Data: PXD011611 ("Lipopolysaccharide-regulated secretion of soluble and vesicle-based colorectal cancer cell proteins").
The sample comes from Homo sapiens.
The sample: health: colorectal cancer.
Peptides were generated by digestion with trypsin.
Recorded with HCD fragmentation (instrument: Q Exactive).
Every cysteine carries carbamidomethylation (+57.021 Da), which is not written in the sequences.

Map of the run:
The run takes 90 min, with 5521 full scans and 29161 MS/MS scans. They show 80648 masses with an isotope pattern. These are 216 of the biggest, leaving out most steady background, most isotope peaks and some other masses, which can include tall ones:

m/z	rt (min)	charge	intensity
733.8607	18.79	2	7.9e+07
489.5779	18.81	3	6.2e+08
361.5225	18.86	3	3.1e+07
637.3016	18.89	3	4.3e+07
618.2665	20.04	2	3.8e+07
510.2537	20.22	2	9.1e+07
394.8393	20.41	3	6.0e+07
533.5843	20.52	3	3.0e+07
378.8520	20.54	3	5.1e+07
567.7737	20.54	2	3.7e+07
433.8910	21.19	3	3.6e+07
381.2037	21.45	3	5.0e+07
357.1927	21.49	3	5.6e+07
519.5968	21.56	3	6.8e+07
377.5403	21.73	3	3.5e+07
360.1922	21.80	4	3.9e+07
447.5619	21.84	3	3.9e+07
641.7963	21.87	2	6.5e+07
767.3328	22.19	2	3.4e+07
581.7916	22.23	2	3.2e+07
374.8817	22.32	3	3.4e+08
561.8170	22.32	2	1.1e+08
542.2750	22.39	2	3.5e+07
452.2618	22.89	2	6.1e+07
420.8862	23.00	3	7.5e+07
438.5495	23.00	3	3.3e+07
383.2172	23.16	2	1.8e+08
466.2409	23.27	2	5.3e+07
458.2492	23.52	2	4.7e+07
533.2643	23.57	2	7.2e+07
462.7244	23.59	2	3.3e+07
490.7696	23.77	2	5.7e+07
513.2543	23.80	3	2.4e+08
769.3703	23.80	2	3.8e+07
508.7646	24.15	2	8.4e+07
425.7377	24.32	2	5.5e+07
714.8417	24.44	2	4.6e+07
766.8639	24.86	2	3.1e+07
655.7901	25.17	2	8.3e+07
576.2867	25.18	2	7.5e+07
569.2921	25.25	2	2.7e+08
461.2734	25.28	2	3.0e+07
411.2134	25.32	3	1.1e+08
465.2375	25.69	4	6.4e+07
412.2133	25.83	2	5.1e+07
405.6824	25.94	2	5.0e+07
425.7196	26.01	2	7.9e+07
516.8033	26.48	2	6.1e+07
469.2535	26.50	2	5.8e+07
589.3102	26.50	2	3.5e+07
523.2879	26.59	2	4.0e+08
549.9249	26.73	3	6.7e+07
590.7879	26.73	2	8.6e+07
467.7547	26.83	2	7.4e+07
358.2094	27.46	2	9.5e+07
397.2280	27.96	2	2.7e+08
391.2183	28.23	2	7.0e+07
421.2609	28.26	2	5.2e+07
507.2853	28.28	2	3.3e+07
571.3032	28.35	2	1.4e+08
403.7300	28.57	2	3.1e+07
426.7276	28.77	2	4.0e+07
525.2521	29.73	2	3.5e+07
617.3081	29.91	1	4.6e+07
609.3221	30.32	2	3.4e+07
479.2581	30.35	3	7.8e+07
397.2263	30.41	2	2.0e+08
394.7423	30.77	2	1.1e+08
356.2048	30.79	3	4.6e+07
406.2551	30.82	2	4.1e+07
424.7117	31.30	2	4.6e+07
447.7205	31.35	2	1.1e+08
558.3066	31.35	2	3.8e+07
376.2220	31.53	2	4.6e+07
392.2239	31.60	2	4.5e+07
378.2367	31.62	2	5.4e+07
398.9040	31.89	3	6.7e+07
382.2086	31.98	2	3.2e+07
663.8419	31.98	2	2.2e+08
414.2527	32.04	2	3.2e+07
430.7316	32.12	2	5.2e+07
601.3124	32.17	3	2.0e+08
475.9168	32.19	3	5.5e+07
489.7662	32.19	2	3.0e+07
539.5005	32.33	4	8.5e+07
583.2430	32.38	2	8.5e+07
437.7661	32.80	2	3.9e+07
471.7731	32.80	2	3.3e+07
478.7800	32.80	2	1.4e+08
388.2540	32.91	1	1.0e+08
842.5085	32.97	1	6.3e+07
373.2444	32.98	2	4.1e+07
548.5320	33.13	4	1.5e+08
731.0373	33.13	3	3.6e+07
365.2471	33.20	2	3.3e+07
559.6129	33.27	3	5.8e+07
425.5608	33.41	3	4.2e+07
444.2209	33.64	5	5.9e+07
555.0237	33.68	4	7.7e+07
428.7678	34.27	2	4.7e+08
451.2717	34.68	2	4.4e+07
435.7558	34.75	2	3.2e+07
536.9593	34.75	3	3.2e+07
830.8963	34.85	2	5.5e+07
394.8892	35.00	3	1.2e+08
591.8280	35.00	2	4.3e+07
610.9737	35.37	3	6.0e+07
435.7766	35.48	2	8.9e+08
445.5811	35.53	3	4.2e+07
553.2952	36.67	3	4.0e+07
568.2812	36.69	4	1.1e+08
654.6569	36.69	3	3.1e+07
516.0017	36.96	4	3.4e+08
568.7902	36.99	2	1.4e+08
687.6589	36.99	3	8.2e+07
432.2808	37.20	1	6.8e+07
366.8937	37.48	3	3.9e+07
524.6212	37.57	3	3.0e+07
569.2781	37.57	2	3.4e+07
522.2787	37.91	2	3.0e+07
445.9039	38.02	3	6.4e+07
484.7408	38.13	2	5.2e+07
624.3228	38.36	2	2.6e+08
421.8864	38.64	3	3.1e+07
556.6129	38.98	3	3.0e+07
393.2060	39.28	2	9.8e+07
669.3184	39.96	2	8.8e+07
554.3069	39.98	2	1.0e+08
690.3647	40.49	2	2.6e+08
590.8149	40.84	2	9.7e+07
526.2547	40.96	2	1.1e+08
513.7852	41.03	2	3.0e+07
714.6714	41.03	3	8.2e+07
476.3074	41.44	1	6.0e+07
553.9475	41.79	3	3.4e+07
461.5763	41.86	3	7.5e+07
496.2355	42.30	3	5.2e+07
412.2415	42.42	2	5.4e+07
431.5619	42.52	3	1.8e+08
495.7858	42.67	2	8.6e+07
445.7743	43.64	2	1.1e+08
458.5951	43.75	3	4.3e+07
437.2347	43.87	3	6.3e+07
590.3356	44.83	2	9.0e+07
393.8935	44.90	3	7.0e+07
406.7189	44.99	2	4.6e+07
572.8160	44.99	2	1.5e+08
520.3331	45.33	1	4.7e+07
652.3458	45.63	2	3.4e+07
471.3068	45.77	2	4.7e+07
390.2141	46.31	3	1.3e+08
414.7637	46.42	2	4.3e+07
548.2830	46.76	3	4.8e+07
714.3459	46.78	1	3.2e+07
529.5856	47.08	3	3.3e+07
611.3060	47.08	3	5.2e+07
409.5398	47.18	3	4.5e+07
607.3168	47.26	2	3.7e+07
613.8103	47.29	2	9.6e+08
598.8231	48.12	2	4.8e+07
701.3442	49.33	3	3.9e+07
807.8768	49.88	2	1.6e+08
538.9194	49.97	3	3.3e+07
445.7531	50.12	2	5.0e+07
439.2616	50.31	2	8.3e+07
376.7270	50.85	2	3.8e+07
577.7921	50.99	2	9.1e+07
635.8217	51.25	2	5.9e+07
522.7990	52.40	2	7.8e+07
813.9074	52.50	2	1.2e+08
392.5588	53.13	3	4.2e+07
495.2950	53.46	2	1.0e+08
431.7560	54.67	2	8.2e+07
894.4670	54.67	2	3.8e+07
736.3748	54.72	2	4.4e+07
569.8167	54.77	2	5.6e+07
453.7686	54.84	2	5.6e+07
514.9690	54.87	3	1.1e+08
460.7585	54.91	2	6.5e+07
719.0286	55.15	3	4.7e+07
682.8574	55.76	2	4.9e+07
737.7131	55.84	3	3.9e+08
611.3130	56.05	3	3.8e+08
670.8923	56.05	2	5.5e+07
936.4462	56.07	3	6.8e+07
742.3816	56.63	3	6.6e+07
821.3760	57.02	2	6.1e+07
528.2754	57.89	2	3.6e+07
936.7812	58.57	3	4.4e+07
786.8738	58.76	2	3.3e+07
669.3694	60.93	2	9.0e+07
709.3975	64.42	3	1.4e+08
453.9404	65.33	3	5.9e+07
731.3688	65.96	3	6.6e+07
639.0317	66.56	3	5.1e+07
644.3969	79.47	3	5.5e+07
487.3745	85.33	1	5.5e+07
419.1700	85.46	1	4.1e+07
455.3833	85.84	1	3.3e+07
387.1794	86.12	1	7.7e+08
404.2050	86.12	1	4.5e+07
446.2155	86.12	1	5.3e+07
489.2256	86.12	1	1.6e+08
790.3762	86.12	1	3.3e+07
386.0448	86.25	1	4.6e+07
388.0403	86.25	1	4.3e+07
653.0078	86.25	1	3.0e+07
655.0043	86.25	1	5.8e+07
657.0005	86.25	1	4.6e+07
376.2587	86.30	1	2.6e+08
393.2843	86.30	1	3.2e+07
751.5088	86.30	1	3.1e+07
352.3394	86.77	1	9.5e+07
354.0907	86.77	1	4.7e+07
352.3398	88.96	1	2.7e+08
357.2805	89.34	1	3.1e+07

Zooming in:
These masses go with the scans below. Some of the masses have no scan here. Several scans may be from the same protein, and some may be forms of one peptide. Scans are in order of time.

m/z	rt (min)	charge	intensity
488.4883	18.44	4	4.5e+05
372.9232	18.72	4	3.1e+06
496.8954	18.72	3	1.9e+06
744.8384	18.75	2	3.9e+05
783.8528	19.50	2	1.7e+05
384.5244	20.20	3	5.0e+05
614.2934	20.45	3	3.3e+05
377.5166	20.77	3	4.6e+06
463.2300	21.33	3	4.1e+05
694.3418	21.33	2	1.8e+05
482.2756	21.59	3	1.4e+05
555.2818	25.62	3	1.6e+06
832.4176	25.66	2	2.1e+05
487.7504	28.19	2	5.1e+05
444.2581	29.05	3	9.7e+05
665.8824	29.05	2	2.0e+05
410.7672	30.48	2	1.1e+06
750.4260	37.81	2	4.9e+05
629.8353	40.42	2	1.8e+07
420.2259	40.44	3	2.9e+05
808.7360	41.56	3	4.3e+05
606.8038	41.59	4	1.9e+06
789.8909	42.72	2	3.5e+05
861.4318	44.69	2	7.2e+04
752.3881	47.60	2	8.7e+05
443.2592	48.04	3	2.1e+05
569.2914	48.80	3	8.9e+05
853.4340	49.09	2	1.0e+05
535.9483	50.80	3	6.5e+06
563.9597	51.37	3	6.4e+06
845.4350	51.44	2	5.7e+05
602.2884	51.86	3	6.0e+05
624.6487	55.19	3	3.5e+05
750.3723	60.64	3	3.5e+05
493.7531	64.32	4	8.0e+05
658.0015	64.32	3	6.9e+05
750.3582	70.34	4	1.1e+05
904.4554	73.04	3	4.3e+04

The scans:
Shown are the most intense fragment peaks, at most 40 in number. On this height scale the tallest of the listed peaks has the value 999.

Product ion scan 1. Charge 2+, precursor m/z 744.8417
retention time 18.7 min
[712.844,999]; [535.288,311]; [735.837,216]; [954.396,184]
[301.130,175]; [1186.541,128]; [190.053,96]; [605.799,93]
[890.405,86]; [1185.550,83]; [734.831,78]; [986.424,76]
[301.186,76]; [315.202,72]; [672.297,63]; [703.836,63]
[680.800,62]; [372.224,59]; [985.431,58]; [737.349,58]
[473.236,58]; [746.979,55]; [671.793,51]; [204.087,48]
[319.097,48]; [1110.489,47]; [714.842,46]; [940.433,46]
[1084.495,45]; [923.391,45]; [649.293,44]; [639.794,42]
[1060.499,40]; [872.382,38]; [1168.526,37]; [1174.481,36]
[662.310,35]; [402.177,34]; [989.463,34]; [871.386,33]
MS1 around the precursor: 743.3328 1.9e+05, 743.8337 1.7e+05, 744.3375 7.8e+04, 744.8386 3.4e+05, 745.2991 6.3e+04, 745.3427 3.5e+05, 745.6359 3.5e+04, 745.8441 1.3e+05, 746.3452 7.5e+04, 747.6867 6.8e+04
Sequence: YDREM[Oxidation]KDYGPAK
Certainty: 0.90
Labelled peaks: y3 (315.202), y4 (372.224), y5 (535.288), y10++ (605.799), b11++ (671.793), b11++ 13C (672.297), precursor-CH4SO++ (712.844), precursor-H2O++ (735.837), b7-CH4SO (890.405), b7 (954.396), b9-CH4SO (1110.489), b9 (1174.481)

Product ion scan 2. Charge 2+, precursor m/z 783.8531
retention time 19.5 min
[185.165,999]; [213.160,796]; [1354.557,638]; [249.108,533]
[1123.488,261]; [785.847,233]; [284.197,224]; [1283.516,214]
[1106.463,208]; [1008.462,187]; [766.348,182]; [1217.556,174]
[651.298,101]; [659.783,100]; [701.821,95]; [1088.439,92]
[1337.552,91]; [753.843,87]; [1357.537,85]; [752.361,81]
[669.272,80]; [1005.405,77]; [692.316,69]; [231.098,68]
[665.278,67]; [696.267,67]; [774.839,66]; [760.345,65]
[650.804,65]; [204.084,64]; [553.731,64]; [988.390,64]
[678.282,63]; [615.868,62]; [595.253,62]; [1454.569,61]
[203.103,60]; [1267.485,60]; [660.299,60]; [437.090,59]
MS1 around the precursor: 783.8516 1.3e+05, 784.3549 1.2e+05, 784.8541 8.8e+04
Sequence: IVACDGKNTGSNTTE
Certainty: 0.90
Labelled peaks: a2 (185.165), internal TT (203.103), b2 (213.160), y2-H2O (231.098), y2 (249.108), b3 (284.197), y11-NH3++ (553.731), b13-H2O++ (650.804), b13-NH3++ (651.298), y13-NH3++ (669.272), b14-NH3++ (701.821), y10 (1008.462), y11-NH3 (1106.463), y11 (1123.488), b12 (1217.556), y12 (1283.516), y13 (1354.557)

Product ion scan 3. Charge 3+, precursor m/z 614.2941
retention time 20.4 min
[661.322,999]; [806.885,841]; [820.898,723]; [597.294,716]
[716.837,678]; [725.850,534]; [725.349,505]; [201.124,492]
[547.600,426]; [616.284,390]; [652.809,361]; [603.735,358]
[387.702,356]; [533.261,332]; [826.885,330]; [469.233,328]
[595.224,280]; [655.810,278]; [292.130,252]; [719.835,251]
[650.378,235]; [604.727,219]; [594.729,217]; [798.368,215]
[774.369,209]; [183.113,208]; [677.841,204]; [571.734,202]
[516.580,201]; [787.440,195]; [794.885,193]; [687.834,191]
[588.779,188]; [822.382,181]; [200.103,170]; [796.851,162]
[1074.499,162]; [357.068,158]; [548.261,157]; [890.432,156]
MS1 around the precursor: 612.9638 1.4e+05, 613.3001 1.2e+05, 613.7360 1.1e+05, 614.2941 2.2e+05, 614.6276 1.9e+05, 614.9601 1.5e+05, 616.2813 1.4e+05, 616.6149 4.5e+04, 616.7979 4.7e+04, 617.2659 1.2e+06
Sequence: EVYQQQQYGSGGR[Methyl]GNR
Certainty: 0.80
Also possible: EVYQQQQYGSGGRGNR[Methyl] (confidence 0.10)
Localization is not certain.
Labelled peaks for the first candidate: a2 (201.124), internal YQ (292.130), y8++ (387.702), y9++ (469.233), y10++ (533.261), y11-NH3++ (588.779), y11++ (597.294), y12-NH3++ (652.809), y12++ (661.322), y13-NH3++ (716.837), y13++ (725.349), y13++ 13C (725.850), y14-NH3++ (798.368), y14++ (806.885)

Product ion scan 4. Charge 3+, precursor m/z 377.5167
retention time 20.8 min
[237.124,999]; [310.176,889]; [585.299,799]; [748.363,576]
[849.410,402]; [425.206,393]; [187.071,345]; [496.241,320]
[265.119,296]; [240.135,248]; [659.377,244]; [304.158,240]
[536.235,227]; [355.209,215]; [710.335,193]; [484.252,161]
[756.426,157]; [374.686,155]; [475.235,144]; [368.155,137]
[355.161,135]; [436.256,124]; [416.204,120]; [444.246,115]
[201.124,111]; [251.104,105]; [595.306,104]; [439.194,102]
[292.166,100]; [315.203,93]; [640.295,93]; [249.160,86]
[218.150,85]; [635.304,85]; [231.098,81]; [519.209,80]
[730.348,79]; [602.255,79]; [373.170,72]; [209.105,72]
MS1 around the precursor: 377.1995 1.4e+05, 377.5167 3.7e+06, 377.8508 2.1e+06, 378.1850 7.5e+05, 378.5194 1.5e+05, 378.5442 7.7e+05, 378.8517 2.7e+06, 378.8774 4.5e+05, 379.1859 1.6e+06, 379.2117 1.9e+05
Sequence: YEKDVADYK
Certainty: 0.99
Labelled peaks: a2 (265.119), y2-H2O (292.166), y2 (310.176), internal EKD-H2O (355.161), internal EKD (373.170), y3 (425.206), y8-H2O++ (475.235), y4 (496.241), b4-NH3 (519.209), b4 (536.235), y5 (595.306), b5 (635.304), y6 (710.335)

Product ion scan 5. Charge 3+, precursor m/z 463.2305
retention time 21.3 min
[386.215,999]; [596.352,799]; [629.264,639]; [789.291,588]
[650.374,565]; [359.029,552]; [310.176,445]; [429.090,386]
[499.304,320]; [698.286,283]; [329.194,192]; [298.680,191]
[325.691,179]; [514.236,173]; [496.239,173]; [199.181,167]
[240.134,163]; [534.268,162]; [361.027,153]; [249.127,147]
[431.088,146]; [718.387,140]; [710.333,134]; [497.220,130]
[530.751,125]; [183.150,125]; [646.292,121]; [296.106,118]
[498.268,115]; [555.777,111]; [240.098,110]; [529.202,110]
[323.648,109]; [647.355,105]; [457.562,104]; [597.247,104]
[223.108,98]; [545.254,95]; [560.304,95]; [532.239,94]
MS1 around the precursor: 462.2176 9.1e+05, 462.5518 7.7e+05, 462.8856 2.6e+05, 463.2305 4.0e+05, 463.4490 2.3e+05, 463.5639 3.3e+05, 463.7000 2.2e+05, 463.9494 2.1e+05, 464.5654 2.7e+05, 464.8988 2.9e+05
Against scan 4, the neutral mass is about 257.14 Da heavier. Shared peaks include that scan's y2, y4 and y6.
Sequence: EKYEKDVADYK
Certainty: 0.90
Labelled peaks: b2-H2O (240.134), y2 (310.176), precursor-NH3+++ (457.562), y4 (496.239), b9-H2O++ (530.751), b4-H2O (532.239), y6 (710.333)

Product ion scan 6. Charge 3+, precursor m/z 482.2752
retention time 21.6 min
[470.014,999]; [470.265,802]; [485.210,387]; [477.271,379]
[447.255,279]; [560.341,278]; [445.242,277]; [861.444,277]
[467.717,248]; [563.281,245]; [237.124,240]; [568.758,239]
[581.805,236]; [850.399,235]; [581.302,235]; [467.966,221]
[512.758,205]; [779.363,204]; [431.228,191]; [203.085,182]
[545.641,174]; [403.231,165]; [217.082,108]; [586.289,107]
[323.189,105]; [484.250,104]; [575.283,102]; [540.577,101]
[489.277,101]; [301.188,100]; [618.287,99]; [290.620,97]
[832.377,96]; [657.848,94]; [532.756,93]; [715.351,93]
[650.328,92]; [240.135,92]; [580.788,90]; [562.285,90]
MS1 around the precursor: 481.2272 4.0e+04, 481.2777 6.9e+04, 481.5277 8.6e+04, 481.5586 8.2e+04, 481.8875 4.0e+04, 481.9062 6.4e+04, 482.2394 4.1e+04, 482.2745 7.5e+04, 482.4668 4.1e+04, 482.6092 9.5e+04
Sequence: LKRTQ[Deamidated]EQISNVK
Certainty: 0.20
Also possible: LKRTQEQ[Deamidated]ISNVK (confidence 0.15)
Localization is not certain.
Labelled peaks for the first candidate: y4 (447.255), y5 (560.341), y11-NH3++ (657.848)

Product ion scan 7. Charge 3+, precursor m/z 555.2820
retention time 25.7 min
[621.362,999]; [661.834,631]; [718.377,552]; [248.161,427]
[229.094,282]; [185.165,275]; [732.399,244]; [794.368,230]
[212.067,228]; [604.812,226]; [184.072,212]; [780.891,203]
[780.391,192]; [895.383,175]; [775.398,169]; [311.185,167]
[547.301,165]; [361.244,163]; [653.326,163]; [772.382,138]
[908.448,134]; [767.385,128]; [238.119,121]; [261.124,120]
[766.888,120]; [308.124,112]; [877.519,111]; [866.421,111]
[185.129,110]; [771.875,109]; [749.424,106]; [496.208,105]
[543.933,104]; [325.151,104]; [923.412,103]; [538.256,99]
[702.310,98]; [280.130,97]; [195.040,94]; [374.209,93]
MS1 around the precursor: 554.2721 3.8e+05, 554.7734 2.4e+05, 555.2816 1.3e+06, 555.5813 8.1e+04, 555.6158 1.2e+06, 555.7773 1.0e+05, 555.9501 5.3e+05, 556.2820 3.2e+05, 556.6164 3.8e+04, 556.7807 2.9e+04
Sequence: NNLNDSEKQPYITK
Certainty: 0.99
Labelled peaks: b2-NH3 (212.067), b2 (229.094), y2 (248.161), internal PY (261.124), y5++ (311.185), b3-NH3 (325.151), y3 (361.244), internal PYI (374.209), y9++ (547.301), y10++ (604.812), y5 (621.362), y11-NH3++ (653.326), y11++ (661.834), y12++ (718.377), y6-NH3 (732.399), y6 (749.424), y13-NH3++ (766.888), y13-NH3++ 13C (767.385), y13++ (775.398), y7 (877.519)

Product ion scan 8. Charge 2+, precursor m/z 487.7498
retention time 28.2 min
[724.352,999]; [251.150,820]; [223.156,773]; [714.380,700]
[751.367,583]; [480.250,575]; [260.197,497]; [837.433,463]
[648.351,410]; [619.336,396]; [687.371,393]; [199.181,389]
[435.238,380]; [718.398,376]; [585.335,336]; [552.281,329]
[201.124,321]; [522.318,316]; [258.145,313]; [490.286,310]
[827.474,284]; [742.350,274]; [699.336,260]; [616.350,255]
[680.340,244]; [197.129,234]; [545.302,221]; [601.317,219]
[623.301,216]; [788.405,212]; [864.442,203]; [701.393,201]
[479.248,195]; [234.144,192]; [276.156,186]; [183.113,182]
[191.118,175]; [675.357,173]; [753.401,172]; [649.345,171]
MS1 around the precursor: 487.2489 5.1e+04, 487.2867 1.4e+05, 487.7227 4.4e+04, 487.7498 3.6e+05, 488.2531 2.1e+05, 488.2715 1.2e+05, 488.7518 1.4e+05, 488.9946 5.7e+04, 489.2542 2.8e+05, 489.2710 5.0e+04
Sequence: HLTGE[Methyl]FEK
Certainty: 0.85
Labelled peaks: a2 (223.156), b2 (251.150), y2-H2O (258.145), y2 (276.156), b5 (552.281), y5 (623.301), b6 (699.336), y6 (724.352), y7 (837.433)

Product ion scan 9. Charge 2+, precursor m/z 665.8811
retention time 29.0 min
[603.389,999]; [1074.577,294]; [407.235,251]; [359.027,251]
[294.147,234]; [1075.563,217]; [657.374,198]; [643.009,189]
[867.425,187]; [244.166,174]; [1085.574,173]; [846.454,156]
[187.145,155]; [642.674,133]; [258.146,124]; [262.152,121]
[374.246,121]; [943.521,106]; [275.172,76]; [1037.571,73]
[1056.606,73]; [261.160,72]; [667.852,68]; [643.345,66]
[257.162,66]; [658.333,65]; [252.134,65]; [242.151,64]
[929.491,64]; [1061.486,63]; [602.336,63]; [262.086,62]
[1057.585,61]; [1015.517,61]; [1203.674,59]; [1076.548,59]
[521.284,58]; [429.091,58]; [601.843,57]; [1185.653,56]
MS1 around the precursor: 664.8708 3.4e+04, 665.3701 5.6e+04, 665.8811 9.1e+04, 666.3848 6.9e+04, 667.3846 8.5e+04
Sequence: KKDLSLEEIQK
Certainty: 0.99
Labelled peaks: y2-H2O (257.162), y2-NH3 (258.146), y2 (275.172), y10++ (601.843), precursor-NH3++ (657.374), y7 (846.454), b8 (943.521), b9 (1056.606), y9 (1074.577), y10-NH3 (1185.653)

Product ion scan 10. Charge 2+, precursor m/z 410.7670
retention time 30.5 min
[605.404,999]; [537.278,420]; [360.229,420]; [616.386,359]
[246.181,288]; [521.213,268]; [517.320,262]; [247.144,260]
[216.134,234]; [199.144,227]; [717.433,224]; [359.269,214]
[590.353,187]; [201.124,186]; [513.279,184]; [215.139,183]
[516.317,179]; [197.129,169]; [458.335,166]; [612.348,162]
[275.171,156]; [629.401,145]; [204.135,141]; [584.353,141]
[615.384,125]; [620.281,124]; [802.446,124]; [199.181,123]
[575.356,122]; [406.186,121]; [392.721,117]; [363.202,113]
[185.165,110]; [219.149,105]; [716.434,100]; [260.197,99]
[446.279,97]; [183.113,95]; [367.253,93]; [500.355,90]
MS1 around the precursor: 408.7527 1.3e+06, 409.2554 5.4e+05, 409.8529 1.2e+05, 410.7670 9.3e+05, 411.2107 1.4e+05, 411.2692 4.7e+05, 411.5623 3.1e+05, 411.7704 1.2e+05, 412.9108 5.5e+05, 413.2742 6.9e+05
Sequence: SKFVLVK
Certainty: 0.99
Labelled peaks: b2 (216.134), y2 (246.181), y3 (359.269), internal FVL (360.229), b3 (363.202), y6++ (367.253), y4 (458.335), b5 (575.356), y5 (605.404)

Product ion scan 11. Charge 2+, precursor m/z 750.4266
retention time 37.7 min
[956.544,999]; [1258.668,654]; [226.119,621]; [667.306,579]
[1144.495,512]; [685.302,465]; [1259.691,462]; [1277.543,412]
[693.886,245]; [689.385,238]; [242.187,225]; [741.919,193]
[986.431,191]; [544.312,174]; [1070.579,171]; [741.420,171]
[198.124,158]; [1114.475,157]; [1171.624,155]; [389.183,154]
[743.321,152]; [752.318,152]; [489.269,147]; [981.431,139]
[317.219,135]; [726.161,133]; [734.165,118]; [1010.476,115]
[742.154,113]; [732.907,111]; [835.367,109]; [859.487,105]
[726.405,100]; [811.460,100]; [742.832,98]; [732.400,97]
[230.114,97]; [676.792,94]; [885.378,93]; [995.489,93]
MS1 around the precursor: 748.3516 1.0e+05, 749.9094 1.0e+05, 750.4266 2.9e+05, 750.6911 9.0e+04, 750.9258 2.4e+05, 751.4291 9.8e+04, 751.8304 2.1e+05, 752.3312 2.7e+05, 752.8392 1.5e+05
Sequence: IKSTNPGISIGDVAK
Certainty: 0.99
Labelled peaks: b2 (242.187), y3 (317.219), y5 (489.269), b5 (544.312), y7 (689.385), y14++ (693.886), precursor-H2O++ (741.420), precursor-NH3++ (741.919), b8 (811.460), y9 (859.487), y10 (956.544), y11 (1070.579), y12 (1171.624), y13 (1258.668)

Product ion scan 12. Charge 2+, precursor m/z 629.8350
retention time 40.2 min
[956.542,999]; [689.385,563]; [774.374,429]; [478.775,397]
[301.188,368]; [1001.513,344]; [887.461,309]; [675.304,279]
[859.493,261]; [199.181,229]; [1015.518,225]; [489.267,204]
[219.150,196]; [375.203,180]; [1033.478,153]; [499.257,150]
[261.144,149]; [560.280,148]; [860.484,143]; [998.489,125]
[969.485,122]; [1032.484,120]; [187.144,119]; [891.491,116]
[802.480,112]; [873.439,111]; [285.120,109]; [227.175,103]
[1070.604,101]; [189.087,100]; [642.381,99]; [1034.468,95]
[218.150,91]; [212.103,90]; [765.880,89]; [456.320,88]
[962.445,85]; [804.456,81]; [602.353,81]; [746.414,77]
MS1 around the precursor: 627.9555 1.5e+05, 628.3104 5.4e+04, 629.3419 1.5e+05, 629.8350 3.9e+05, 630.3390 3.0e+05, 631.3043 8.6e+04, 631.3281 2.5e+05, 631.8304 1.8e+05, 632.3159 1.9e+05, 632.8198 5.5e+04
Compared with scan 11, this peptide measures about 241.18 Da lighter. The peaks in common include that scan's y5, y7, y9 and y10.
Sequence: STNPGISIGDVAK
Certainty: 0.99
Labelled peaks: b2 (189.087), y2 (218.150), b3-H2O (285.120), y10++ (478.775), y5 (489.267), y6 (602.353), y7 (689.385), y8 (802.480), y9 (859.493), y10 (956.542)

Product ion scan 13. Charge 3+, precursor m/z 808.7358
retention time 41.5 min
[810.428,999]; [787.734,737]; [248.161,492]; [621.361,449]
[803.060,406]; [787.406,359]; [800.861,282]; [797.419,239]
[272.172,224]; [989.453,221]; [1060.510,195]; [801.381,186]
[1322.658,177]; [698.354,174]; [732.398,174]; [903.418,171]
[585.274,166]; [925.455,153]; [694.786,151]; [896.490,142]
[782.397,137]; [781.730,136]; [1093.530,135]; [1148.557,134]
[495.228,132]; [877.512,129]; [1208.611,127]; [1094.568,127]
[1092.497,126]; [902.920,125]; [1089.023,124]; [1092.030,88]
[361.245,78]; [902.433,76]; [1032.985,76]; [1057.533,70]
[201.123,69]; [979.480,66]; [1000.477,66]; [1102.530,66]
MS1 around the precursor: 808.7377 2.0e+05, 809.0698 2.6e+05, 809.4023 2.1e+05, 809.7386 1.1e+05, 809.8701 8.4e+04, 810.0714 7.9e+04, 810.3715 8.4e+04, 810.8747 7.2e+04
Compared with scan 7, this peptide measures about 760.36 Da heavier. Shared peaks include scan 7's y2, y3, y5 and y7. Moved by the same mass: scan 7's b2 to 989.453 (b8 here).
Sequence: KLGEM[Oxidation]WNNLNDSEKQPYITK
Certainty: 0.90
Labelled peaks: y2 (248.161), y3 (361.245), b8++ (495.228), y5 (621.361), y6-NH3 (732.398), precursor-CH4SO+++ (787.406), precursor-CH4SO+++ 13C (787.734), precursor-NH3+++ (803.060), y7 (877.512), b15++ (902.433), y15++ (925.455), b8 (989.453), b18++ (1089.023), b9 (1102.530), y19++ (1148.557), y10 (1208.611), y11 (1322.658)

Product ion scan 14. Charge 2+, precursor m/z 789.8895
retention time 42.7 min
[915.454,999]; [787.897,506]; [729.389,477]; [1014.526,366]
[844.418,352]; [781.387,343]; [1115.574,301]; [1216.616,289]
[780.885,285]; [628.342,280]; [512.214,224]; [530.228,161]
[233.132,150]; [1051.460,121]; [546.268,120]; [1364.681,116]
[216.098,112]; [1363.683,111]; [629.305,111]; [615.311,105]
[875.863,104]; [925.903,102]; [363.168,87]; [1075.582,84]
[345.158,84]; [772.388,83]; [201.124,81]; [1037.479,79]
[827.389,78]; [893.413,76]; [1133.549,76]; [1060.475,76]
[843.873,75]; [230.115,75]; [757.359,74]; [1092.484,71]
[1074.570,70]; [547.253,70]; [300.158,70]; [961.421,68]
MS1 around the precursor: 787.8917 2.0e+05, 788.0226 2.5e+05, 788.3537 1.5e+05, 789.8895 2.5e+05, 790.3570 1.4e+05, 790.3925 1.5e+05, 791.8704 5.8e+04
Sequence: QSFTTVADTPENLR
Certainty: 0.99
Labelled peaks: internal TV (201.124), b2 (216.098), b3-H2O (345.158), b3 (363.168), b5-H2O (547.253), y5 (628.342), y6 (729.389), precursor-H2O++ (780.885), precursor-NH3++ (781.387), y7-NH3 (827.389), y7 (844.418), y8 (915.454), y9 (1014.526), y10 (1115.574), y11 (1216.616), y12 (1363.683), y12 13C (1364.681)

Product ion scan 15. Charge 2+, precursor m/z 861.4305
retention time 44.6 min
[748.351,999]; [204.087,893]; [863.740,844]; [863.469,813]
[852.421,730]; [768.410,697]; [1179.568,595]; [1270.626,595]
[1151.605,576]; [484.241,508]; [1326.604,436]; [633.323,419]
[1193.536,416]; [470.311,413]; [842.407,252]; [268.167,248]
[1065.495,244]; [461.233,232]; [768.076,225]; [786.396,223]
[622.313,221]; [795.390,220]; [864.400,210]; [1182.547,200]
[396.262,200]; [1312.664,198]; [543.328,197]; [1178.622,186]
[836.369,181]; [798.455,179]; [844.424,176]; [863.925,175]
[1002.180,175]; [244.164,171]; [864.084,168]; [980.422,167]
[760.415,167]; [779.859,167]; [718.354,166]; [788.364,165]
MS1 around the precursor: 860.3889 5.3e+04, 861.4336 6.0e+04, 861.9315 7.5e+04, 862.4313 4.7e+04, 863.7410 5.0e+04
Sequence: GPIKFNVW[Dioxidation]DTAGQEK
Certainty: 0.85
Labelled peaks: b3 (268.167), b4 (396.262), y4 (461.233), b5 (543.328), b11-H2O++ (622.313), y6 (633.323), y7 (748.351), b14-NH3++ (779.859), precursor-H2O++ (852.421), y9 (1065.495), y11 (1326.604)

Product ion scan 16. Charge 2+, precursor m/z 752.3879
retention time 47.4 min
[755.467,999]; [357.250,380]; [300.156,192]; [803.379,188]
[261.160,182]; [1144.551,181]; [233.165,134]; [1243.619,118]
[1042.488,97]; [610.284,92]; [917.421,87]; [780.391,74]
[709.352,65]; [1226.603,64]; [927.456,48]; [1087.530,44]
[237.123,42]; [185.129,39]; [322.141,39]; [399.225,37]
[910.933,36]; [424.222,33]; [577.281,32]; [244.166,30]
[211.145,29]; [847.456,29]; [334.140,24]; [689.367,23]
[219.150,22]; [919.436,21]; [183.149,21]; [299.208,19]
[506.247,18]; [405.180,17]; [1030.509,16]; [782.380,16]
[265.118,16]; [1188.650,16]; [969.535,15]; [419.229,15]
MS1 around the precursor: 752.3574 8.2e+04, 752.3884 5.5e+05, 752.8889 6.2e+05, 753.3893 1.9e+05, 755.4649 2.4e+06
Sequence: IFVGGLNPEATEEK
Certainty: 0.99
Labelled peaks: a2 (233.165), b2 (261.160), y4 (506.247), y5 (577.281), y7 (803.379), y8 (917.421), y9 (1030.509), y10 (1087.530), y11 (1144.551), y12-NH3 (1226.603), y12 (1243.619)

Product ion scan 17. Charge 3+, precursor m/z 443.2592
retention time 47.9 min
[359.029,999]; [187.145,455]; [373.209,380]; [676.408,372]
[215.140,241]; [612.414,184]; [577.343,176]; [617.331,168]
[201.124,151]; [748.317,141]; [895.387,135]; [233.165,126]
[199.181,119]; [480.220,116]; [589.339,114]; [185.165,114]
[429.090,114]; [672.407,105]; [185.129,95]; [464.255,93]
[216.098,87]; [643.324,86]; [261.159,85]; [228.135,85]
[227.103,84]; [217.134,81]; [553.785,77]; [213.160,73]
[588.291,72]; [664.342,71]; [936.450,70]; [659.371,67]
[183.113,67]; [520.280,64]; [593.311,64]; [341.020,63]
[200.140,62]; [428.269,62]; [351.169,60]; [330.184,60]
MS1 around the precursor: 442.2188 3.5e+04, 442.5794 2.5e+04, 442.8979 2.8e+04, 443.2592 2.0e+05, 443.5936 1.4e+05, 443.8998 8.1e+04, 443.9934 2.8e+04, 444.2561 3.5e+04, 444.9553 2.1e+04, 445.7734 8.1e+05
Sequence: LKVQLEPFPEK
Certainty: 0.90
Labelled peaks: y3 (373.209), y4 (520.280), y5 (617.331)

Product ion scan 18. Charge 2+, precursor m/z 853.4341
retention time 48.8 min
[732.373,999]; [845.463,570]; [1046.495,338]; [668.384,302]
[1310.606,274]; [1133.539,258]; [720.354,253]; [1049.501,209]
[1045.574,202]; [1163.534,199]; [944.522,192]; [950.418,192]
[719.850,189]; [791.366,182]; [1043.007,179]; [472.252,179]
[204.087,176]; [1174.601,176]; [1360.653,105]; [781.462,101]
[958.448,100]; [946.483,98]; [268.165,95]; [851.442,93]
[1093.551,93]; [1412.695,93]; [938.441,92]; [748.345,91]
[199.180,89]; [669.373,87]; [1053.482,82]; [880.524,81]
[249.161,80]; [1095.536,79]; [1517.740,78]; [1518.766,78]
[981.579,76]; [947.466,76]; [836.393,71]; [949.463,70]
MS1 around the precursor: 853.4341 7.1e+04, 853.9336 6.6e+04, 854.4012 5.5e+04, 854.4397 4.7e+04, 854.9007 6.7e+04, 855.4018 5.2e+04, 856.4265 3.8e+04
Compared with scan 15, this peptide measures about 15.99 Da lighter. Shared peaks include scan 15's b3 and y7. Shifted by that mass: scan 15's y9 to 1049.501, y11 to 1310.606.
Sequence: GPIKFNVW[Oxidation]DTAGQEK
Certainty: 0.90
Labelled peaks: b3 (268.165), y12++ (719.850), y12++ 13C (720.354), y7 (748.345), y8 (950.418), y9 (1049.501), y10 (1163.534), b10 (1174.601), y11 (1310.606), b13-H2O (1412.695)

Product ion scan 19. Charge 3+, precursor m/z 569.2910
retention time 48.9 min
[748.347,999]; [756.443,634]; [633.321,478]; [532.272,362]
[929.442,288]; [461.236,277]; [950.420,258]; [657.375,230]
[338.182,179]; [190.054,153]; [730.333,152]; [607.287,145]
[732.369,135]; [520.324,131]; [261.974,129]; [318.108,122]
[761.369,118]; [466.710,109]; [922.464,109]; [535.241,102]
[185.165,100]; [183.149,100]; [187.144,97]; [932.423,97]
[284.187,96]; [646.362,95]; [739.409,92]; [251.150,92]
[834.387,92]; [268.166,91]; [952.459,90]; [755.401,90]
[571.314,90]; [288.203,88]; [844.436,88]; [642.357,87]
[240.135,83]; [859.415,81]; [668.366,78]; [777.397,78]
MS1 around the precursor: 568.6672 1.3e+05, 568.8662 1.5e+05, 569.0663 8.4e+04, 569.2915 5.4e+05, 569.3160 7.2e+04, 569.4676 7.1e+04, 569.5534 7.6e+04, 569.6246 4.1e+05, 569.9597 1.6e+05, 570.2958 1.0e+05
Same neutral mass as scan 18, at another charge and at about the same time. The peaks in common include that scan's b3, y7 and y8.
Sequence: GPIKFNVW[Oxidation]DTAGQEK
Certainty: 0.90
Labelled peaks: b3 (268.166), internal W[Oxidation]D (318.108), y4 (461.236), y8-H2O++ (466.710), y5 (532.272), y6 (633.321), b6 (657.375), y7-H2O (730.333), b7-NH3 (739.409), y7 (748.347), b7 (756.443), y8 (950.420)

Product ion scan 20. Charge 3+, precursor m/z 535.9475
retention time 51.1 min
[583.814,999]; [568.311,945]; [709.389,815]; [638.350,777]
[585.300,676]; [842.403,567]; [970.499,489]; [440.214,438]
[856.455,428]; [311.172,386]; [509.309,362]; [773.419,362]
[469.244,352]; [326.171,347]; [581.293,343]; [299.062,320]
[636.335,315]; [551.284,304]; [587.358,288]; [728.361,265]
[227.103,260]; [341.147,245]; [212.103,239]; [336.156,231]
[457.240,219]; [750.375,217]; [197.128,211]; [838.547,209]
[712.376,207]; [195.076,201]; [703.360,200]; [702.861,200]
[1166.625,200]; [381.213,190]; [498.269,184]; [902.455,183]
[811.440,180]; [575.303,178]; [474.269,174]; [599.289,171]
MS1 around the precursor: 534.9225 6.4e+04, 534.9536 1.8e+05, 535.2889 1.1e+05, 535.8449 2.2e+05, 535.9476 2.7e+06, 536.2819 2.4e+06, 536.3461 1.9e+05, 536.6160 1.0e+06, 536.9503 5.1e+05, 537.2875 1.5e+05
Sequence: NPEVPVNFAEFSKK
Certainty: 0.98
Labelled peaks: b2-NH3 (195.076), internal VP (197.128), b2 (212.103), internal PE (227.103), internal PVN (311.172), internal PEV (326.171), b3 (341.147), b4 (440.214), y4 (509.309), y10-NH3++ (575.303), y10++ (583.814), b6 (636.335), y5 (638.350), y6 (709.389), b7 (750.375), y7 (856.455), y8 (970.499), y10 (1166.625)

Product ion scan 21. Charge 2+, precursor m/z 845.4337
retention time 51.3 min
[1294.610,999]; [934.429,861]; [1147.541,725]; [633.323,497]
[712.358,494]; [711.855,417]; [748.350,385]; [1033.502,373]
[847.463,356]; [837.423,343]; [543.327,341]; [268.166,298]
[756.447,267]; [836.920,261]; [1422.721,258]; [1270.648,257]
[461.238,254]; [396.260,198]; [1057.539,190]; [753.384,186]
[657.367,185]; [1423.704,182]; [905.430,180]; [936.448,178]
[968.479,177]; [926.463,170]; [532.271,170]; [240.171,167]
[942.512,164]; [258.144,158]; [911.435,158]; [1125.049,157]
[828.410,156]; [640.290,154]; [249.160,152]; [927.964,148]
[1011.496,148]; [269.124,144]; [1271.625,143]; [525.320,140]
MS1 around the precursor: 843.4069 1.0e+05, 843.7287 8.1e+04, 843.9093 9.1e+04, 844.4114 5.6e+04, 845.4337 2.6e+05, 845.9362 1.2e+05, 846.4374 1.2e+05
Against scan 19, the neutral mass is about 16.00 Da lighter. Shared peaks include that scan's b3, b6, b7, y4, y5, y6 and y7. Moved by the same mass: that scan's y8 to 934.429.
Sequence: GPIKFNVWDTAGQEK
Certainty: 0.99
Labelled peaks: a3 (240.171), y2-H2O (258.144), b3 (268.166), b4 (396.260), y4 (461.238), b5-H2O (525.320), y5 (532.271), b5 (543.327), y6 (633.323), b6 (657.367), y12++ (711.855), y12++ 13C (712.358), y7 (748.350), b7 (756.447), precursor-NH3++ (836.920), precursor-NH3++ 13C (837.423), y8 (934.429), b8 (942.512), y9 (1033.502), b9 (1057.539), y10 (1147.541), y11 (1294.610), y12 (1422.721)

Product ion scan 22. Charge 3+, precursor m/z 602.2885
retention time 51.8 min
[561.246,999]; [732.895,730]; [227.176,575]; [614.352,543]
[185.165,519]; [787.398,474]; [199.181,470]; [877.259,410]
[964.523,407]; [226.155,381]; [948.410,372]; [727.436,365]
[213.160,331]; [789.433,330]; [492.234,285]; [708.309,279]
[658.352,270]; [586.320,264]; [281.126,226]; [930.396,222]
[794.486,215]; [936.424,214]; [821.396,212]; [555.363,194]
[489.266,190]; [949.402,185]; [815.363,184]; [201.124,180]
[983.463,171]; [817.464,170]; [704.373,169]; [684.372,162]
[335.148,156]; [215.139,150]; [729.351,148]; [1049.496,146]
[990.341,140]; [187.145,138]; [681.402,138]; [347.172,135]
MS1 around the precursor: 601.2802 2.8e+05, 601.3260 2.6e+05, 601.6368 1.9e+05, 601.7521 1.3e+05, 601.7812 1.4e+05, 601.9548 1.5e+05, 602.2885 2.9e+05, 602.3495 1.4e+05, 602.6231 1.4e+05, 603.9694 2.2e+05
Sequence: M[Oxidation]QLTHQLDLFPECR via the M+1 peak
Certainty: 0.95
Labelled peaks: y4++ (281.126), y2 (335.148), b8++ (492.234), y4 (561.246), y5 (708.309), b13++ (815.363), y6 (821.396), y7 (936.424), b8 (983.463), y8 (1049.496)

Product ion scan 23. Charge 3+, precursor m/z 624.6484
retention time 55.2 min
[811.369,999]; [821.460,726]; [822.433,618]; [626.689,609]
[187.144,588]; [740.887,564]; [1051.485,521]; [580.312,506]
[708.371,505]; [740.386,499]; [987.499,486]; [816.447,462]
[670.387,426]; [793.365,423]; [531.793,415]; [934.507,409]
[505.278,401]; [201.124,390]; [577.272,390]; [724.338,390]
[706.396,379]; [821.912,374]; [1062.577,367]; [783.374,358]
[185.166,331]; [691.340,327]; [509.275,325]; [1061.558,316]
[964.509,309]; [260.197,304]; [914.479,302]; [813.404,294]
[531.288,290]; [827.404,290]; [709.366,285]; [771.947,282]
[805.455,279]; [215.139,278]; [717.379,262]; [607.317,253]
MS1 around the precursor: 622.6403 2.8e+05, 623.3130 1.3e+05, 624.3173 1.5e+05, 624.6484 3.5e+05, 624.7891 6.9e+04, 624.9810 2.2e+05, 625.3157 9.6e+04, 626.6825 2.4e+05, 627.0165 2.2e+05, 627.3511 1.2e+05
Sequence: RFGSEFSPE[Methyl]LQASFQK
Certainty: 0.90
Labelled peaks: y4 (509.275), y9++ (531.288), b5 (577.272), y5 (580.312), y6-NH3 (691.340), y6 (708.371), b6 (724.338), a7 (783.374), b7-H2O (793.365), b7 (811.369), y7 (821.460), y8 (964.509), b9 (1051.485), y9 (1061.558)

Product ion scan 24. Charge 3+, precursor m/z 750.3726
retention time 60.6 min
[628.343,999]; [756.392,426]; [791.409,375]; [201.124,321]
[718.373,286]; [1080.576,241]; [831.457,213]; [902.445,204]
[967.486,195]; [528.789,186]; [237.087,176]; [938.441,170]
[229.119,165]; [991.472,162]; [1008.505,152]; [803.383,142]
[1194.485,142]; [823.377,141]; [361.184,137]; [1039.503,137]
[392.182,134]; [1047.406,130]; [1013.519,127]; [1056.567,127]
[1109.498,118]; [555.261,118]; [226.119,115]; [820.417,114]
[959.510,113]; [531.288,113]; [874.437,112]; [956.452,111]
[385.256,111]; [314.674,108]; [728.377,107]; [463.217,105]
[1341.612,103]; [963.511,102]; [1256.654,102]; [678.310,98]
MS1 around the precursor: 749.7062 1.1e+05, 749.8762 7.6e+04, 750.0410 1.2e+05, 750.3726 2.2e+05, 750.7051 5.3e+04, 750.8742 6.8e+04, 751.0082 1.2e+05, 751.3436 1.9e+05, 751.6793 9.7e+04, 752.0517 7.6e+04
Sequence: not identified

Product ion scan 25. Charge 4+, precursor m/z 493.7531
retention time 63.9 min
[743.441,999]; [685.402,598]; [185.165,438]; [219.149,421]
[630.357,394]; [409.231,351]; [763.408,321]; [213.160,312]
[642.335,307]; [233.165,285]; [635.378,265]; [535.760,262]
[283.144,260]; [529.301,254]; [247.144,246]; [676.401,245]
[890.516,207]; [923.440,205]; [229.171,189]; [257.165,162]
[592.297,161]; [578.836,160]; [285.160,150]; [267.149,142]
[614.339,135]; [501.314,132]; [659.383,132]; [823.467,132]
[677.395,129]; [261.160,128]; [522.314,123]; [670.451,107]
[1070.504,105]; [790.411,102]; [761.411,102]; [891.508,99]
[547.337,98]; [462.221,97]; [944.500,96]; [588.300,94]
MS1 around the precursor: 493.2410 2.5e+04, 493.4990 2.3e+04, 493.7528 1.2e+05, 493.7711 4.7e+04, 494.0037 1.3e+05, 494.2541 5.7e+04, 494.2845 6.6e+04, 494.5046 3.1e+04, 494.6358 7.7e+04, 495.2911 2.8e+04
Sequence: RPPSGFFLFCSEFRPK
Certainty: 0.90
Labelled peaks: y7++ (462.221), y8++ (535.760), y4 (547.337), y9++ (592.297), a6 (614.339), b6 (642.335), y6 (763.408), y7 (923.440), y8 (1070.504)

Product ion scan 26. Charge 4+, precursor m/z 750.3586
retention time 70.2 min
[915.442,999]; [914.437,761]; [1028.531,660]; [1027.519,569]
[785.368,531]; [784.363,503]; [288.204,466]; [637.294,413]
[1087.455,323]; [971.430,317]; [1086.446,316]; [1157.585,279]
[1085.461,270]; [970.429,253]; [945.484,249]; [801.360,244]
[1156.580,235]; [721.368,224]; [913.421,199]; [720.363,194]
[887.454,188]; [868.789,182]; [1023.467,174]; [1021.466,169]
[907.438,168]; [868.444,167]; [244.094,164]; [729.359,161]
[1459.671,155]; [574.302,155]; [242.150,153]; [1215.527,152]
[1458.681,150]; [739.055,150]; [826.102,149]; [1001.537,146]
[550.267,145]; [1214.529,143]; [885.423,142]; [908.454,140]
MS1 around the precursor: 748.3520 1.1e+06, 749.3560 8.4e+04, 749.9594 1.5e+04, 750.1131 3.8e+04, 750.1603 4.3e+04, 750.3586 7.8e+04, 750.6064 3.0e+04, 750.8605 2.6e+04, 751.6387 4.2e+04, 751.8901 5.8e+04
Sequence: not identified

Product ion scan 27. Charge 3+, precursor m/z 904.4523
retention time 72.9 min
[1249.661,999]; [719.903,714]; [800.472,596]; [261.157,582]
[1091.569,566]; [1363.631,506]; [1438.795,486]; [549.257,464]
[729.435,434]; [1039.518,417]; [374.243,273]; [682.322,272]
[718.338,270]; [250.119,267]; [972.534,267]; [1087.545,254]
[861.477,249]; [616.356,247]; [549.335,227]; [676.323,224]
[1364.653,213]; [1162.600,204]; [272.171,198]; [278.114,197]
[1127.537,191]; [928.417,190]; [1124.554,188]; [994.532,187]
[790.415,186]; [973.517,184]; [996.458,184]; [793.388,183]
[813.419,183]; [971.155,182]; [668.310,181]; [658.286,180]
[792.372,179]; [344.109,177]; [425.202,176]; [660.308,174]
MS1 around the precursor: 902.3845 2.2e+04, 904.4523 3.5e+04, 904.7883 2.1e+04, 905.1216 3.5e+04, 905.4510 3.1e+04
Sequence: RLFAQLAGDDM[Oxidation]EVSATELM[Oxidation]NILNK
Certainty: 0.99
Labelled peaks: y2 (261.157), y3 (374.243), b5 (616.356), b12++ (682.322), b6 (729.435), b7 (800.472), y7 (861.477), b9 (972.534), y8-NH3 (973.517), b10 (1087.545), y9 (1091.569), y10 (1162.600), y11 (1249.661), b12 (1363.631)

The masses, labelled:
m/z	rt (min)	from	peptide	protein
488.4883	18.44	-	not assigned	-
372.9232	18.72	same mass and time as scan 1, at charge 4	YDREM[Oxidation]KDYGPAK	HMGB3
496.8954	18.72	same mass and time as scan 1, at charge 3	YDREM[Oxidation]KDYGPAK	HMGB3
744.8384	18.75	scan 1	YDREM[Oxidation]KDYGPAK	HMGB3
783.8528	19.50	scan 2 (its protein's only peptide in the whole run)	IVACDGKNTGSNTTE	GTF2A2 (rests on one peptide)
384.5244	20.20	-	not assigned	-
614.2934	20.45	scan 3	EVYQQQQYGSGGR[Methyl]GNR (site uncertain)	HNRNPAB (or a close relative)
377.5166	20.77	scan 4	YEKDVADYK	HMGB3
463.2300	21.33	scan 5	EKYEKDVADYK	HMGB3
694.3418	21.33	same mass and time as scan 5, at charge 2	EKYEKDVADYK	HMGB3
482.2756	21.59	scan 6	LKRTQ[Deamidated]EQISNVK (only a guess)	NEBL, if the peptide is right
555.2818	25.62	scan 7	NNLNDSEKQPYITK	HMGB3
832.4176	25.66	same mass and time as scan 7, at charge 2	NNLNDSEKQPYITK	HMGB3
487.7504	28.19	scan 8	HLTGE[Methyl]FEK	RAN
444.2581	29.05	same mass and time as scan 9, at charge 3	KKDLSLEEIQK	STMN1 (or a close relative)
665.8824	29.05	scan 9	KKDLSLEEIQK	STMN1 (or a close relative)
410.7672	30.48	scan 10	SKFVLVK	ERP29
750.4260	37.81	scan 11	IKSTNPGISIGDVAK	HMGB3
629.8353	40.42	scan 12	STNPGISIGDVAK	HMGB3
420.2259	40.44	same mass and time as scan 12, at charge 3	STNPGISIGDVAK	HMGB3
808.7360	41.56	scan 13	KLGEM[Oxidation]WNNLNDSEKQPYITK	HMGB3
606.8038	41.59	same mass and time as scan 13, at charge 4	KLGEM[Oxidation]WNNLNDSEKQPYITK	HMGB3
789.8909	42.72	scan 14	QSFTTVADTPENLR	NEBL
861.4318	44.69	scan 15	GPIKFNVW[Dioxidation]DTAGQEK	RAN
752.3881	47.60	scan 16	IFVGGLNPEATEEK	HNRNPAB (or a close relative)
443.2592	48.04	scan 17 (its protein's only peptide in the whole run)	LKVQLEPFPEK	DGUOK (rests on one peptide)
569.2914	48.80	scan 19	GPIKFNVW[Oxidation]DTAGQEK	RAN
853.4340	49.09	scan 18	GPIKFNVW[Oxidation]DTAGQEK	RAN
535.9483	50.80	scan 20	NPEVPVNFAEFSKK	HMGB3
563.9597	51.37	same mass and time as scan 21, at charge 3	GPIKFNVWDTAGQEK	RAN
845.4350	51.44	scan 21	GPIKFNVWDTAGQEK	RAN
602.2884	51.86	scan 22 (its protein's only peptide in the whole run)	M[Oxidation]QLTHQLDLFPECR via the M+1 peak	TPRKB (rests on one peptide)
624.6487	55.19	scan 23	RFGSEFSPE[Methyl]LQASFQK	Hemoglobin fetal subunit beta (P02081) of Bos taurus (or a close relative), a contaminant
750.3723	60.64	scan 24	not assigned	-
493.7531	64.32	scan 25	RPPSGFFLFCSEFRPK	HMGB3
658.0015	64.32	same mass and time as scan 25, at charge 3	RPPSGFFLFCSEFRPK	HMGB3
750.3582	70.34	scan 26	not assigned	-
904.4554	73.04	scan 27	RLFAQLAGDDM[Oxidation]EVSATELM[Oxidation]NILNK	CAPNS1

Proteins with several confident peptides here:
- Scans 1, 4, 5, 7, 11, 12, 13, 20 and 25: 9 peptides of High mobility group protein B3 (HMGB3, O15347). These scans cover residues 31-44, 71-82, 95-145 and 151-161 of its 200 residues.
- Scans 3 and 16: 2 peptides of Isoform 2 of Heterogeneous nuclear ribonucleoprotein A/B (HNRNPAB, Q99729-2). These scans cover residues 156-169 and 233-248 of its 332 residues. Each could also come from a close relative.
- Scans 8, 15, 18, 19 and 21: 2 peptides of GTP-binding nuclear protein Ran (RAN, P62826). These scans cover residues 30-37 and 57-71 of its 216 residues.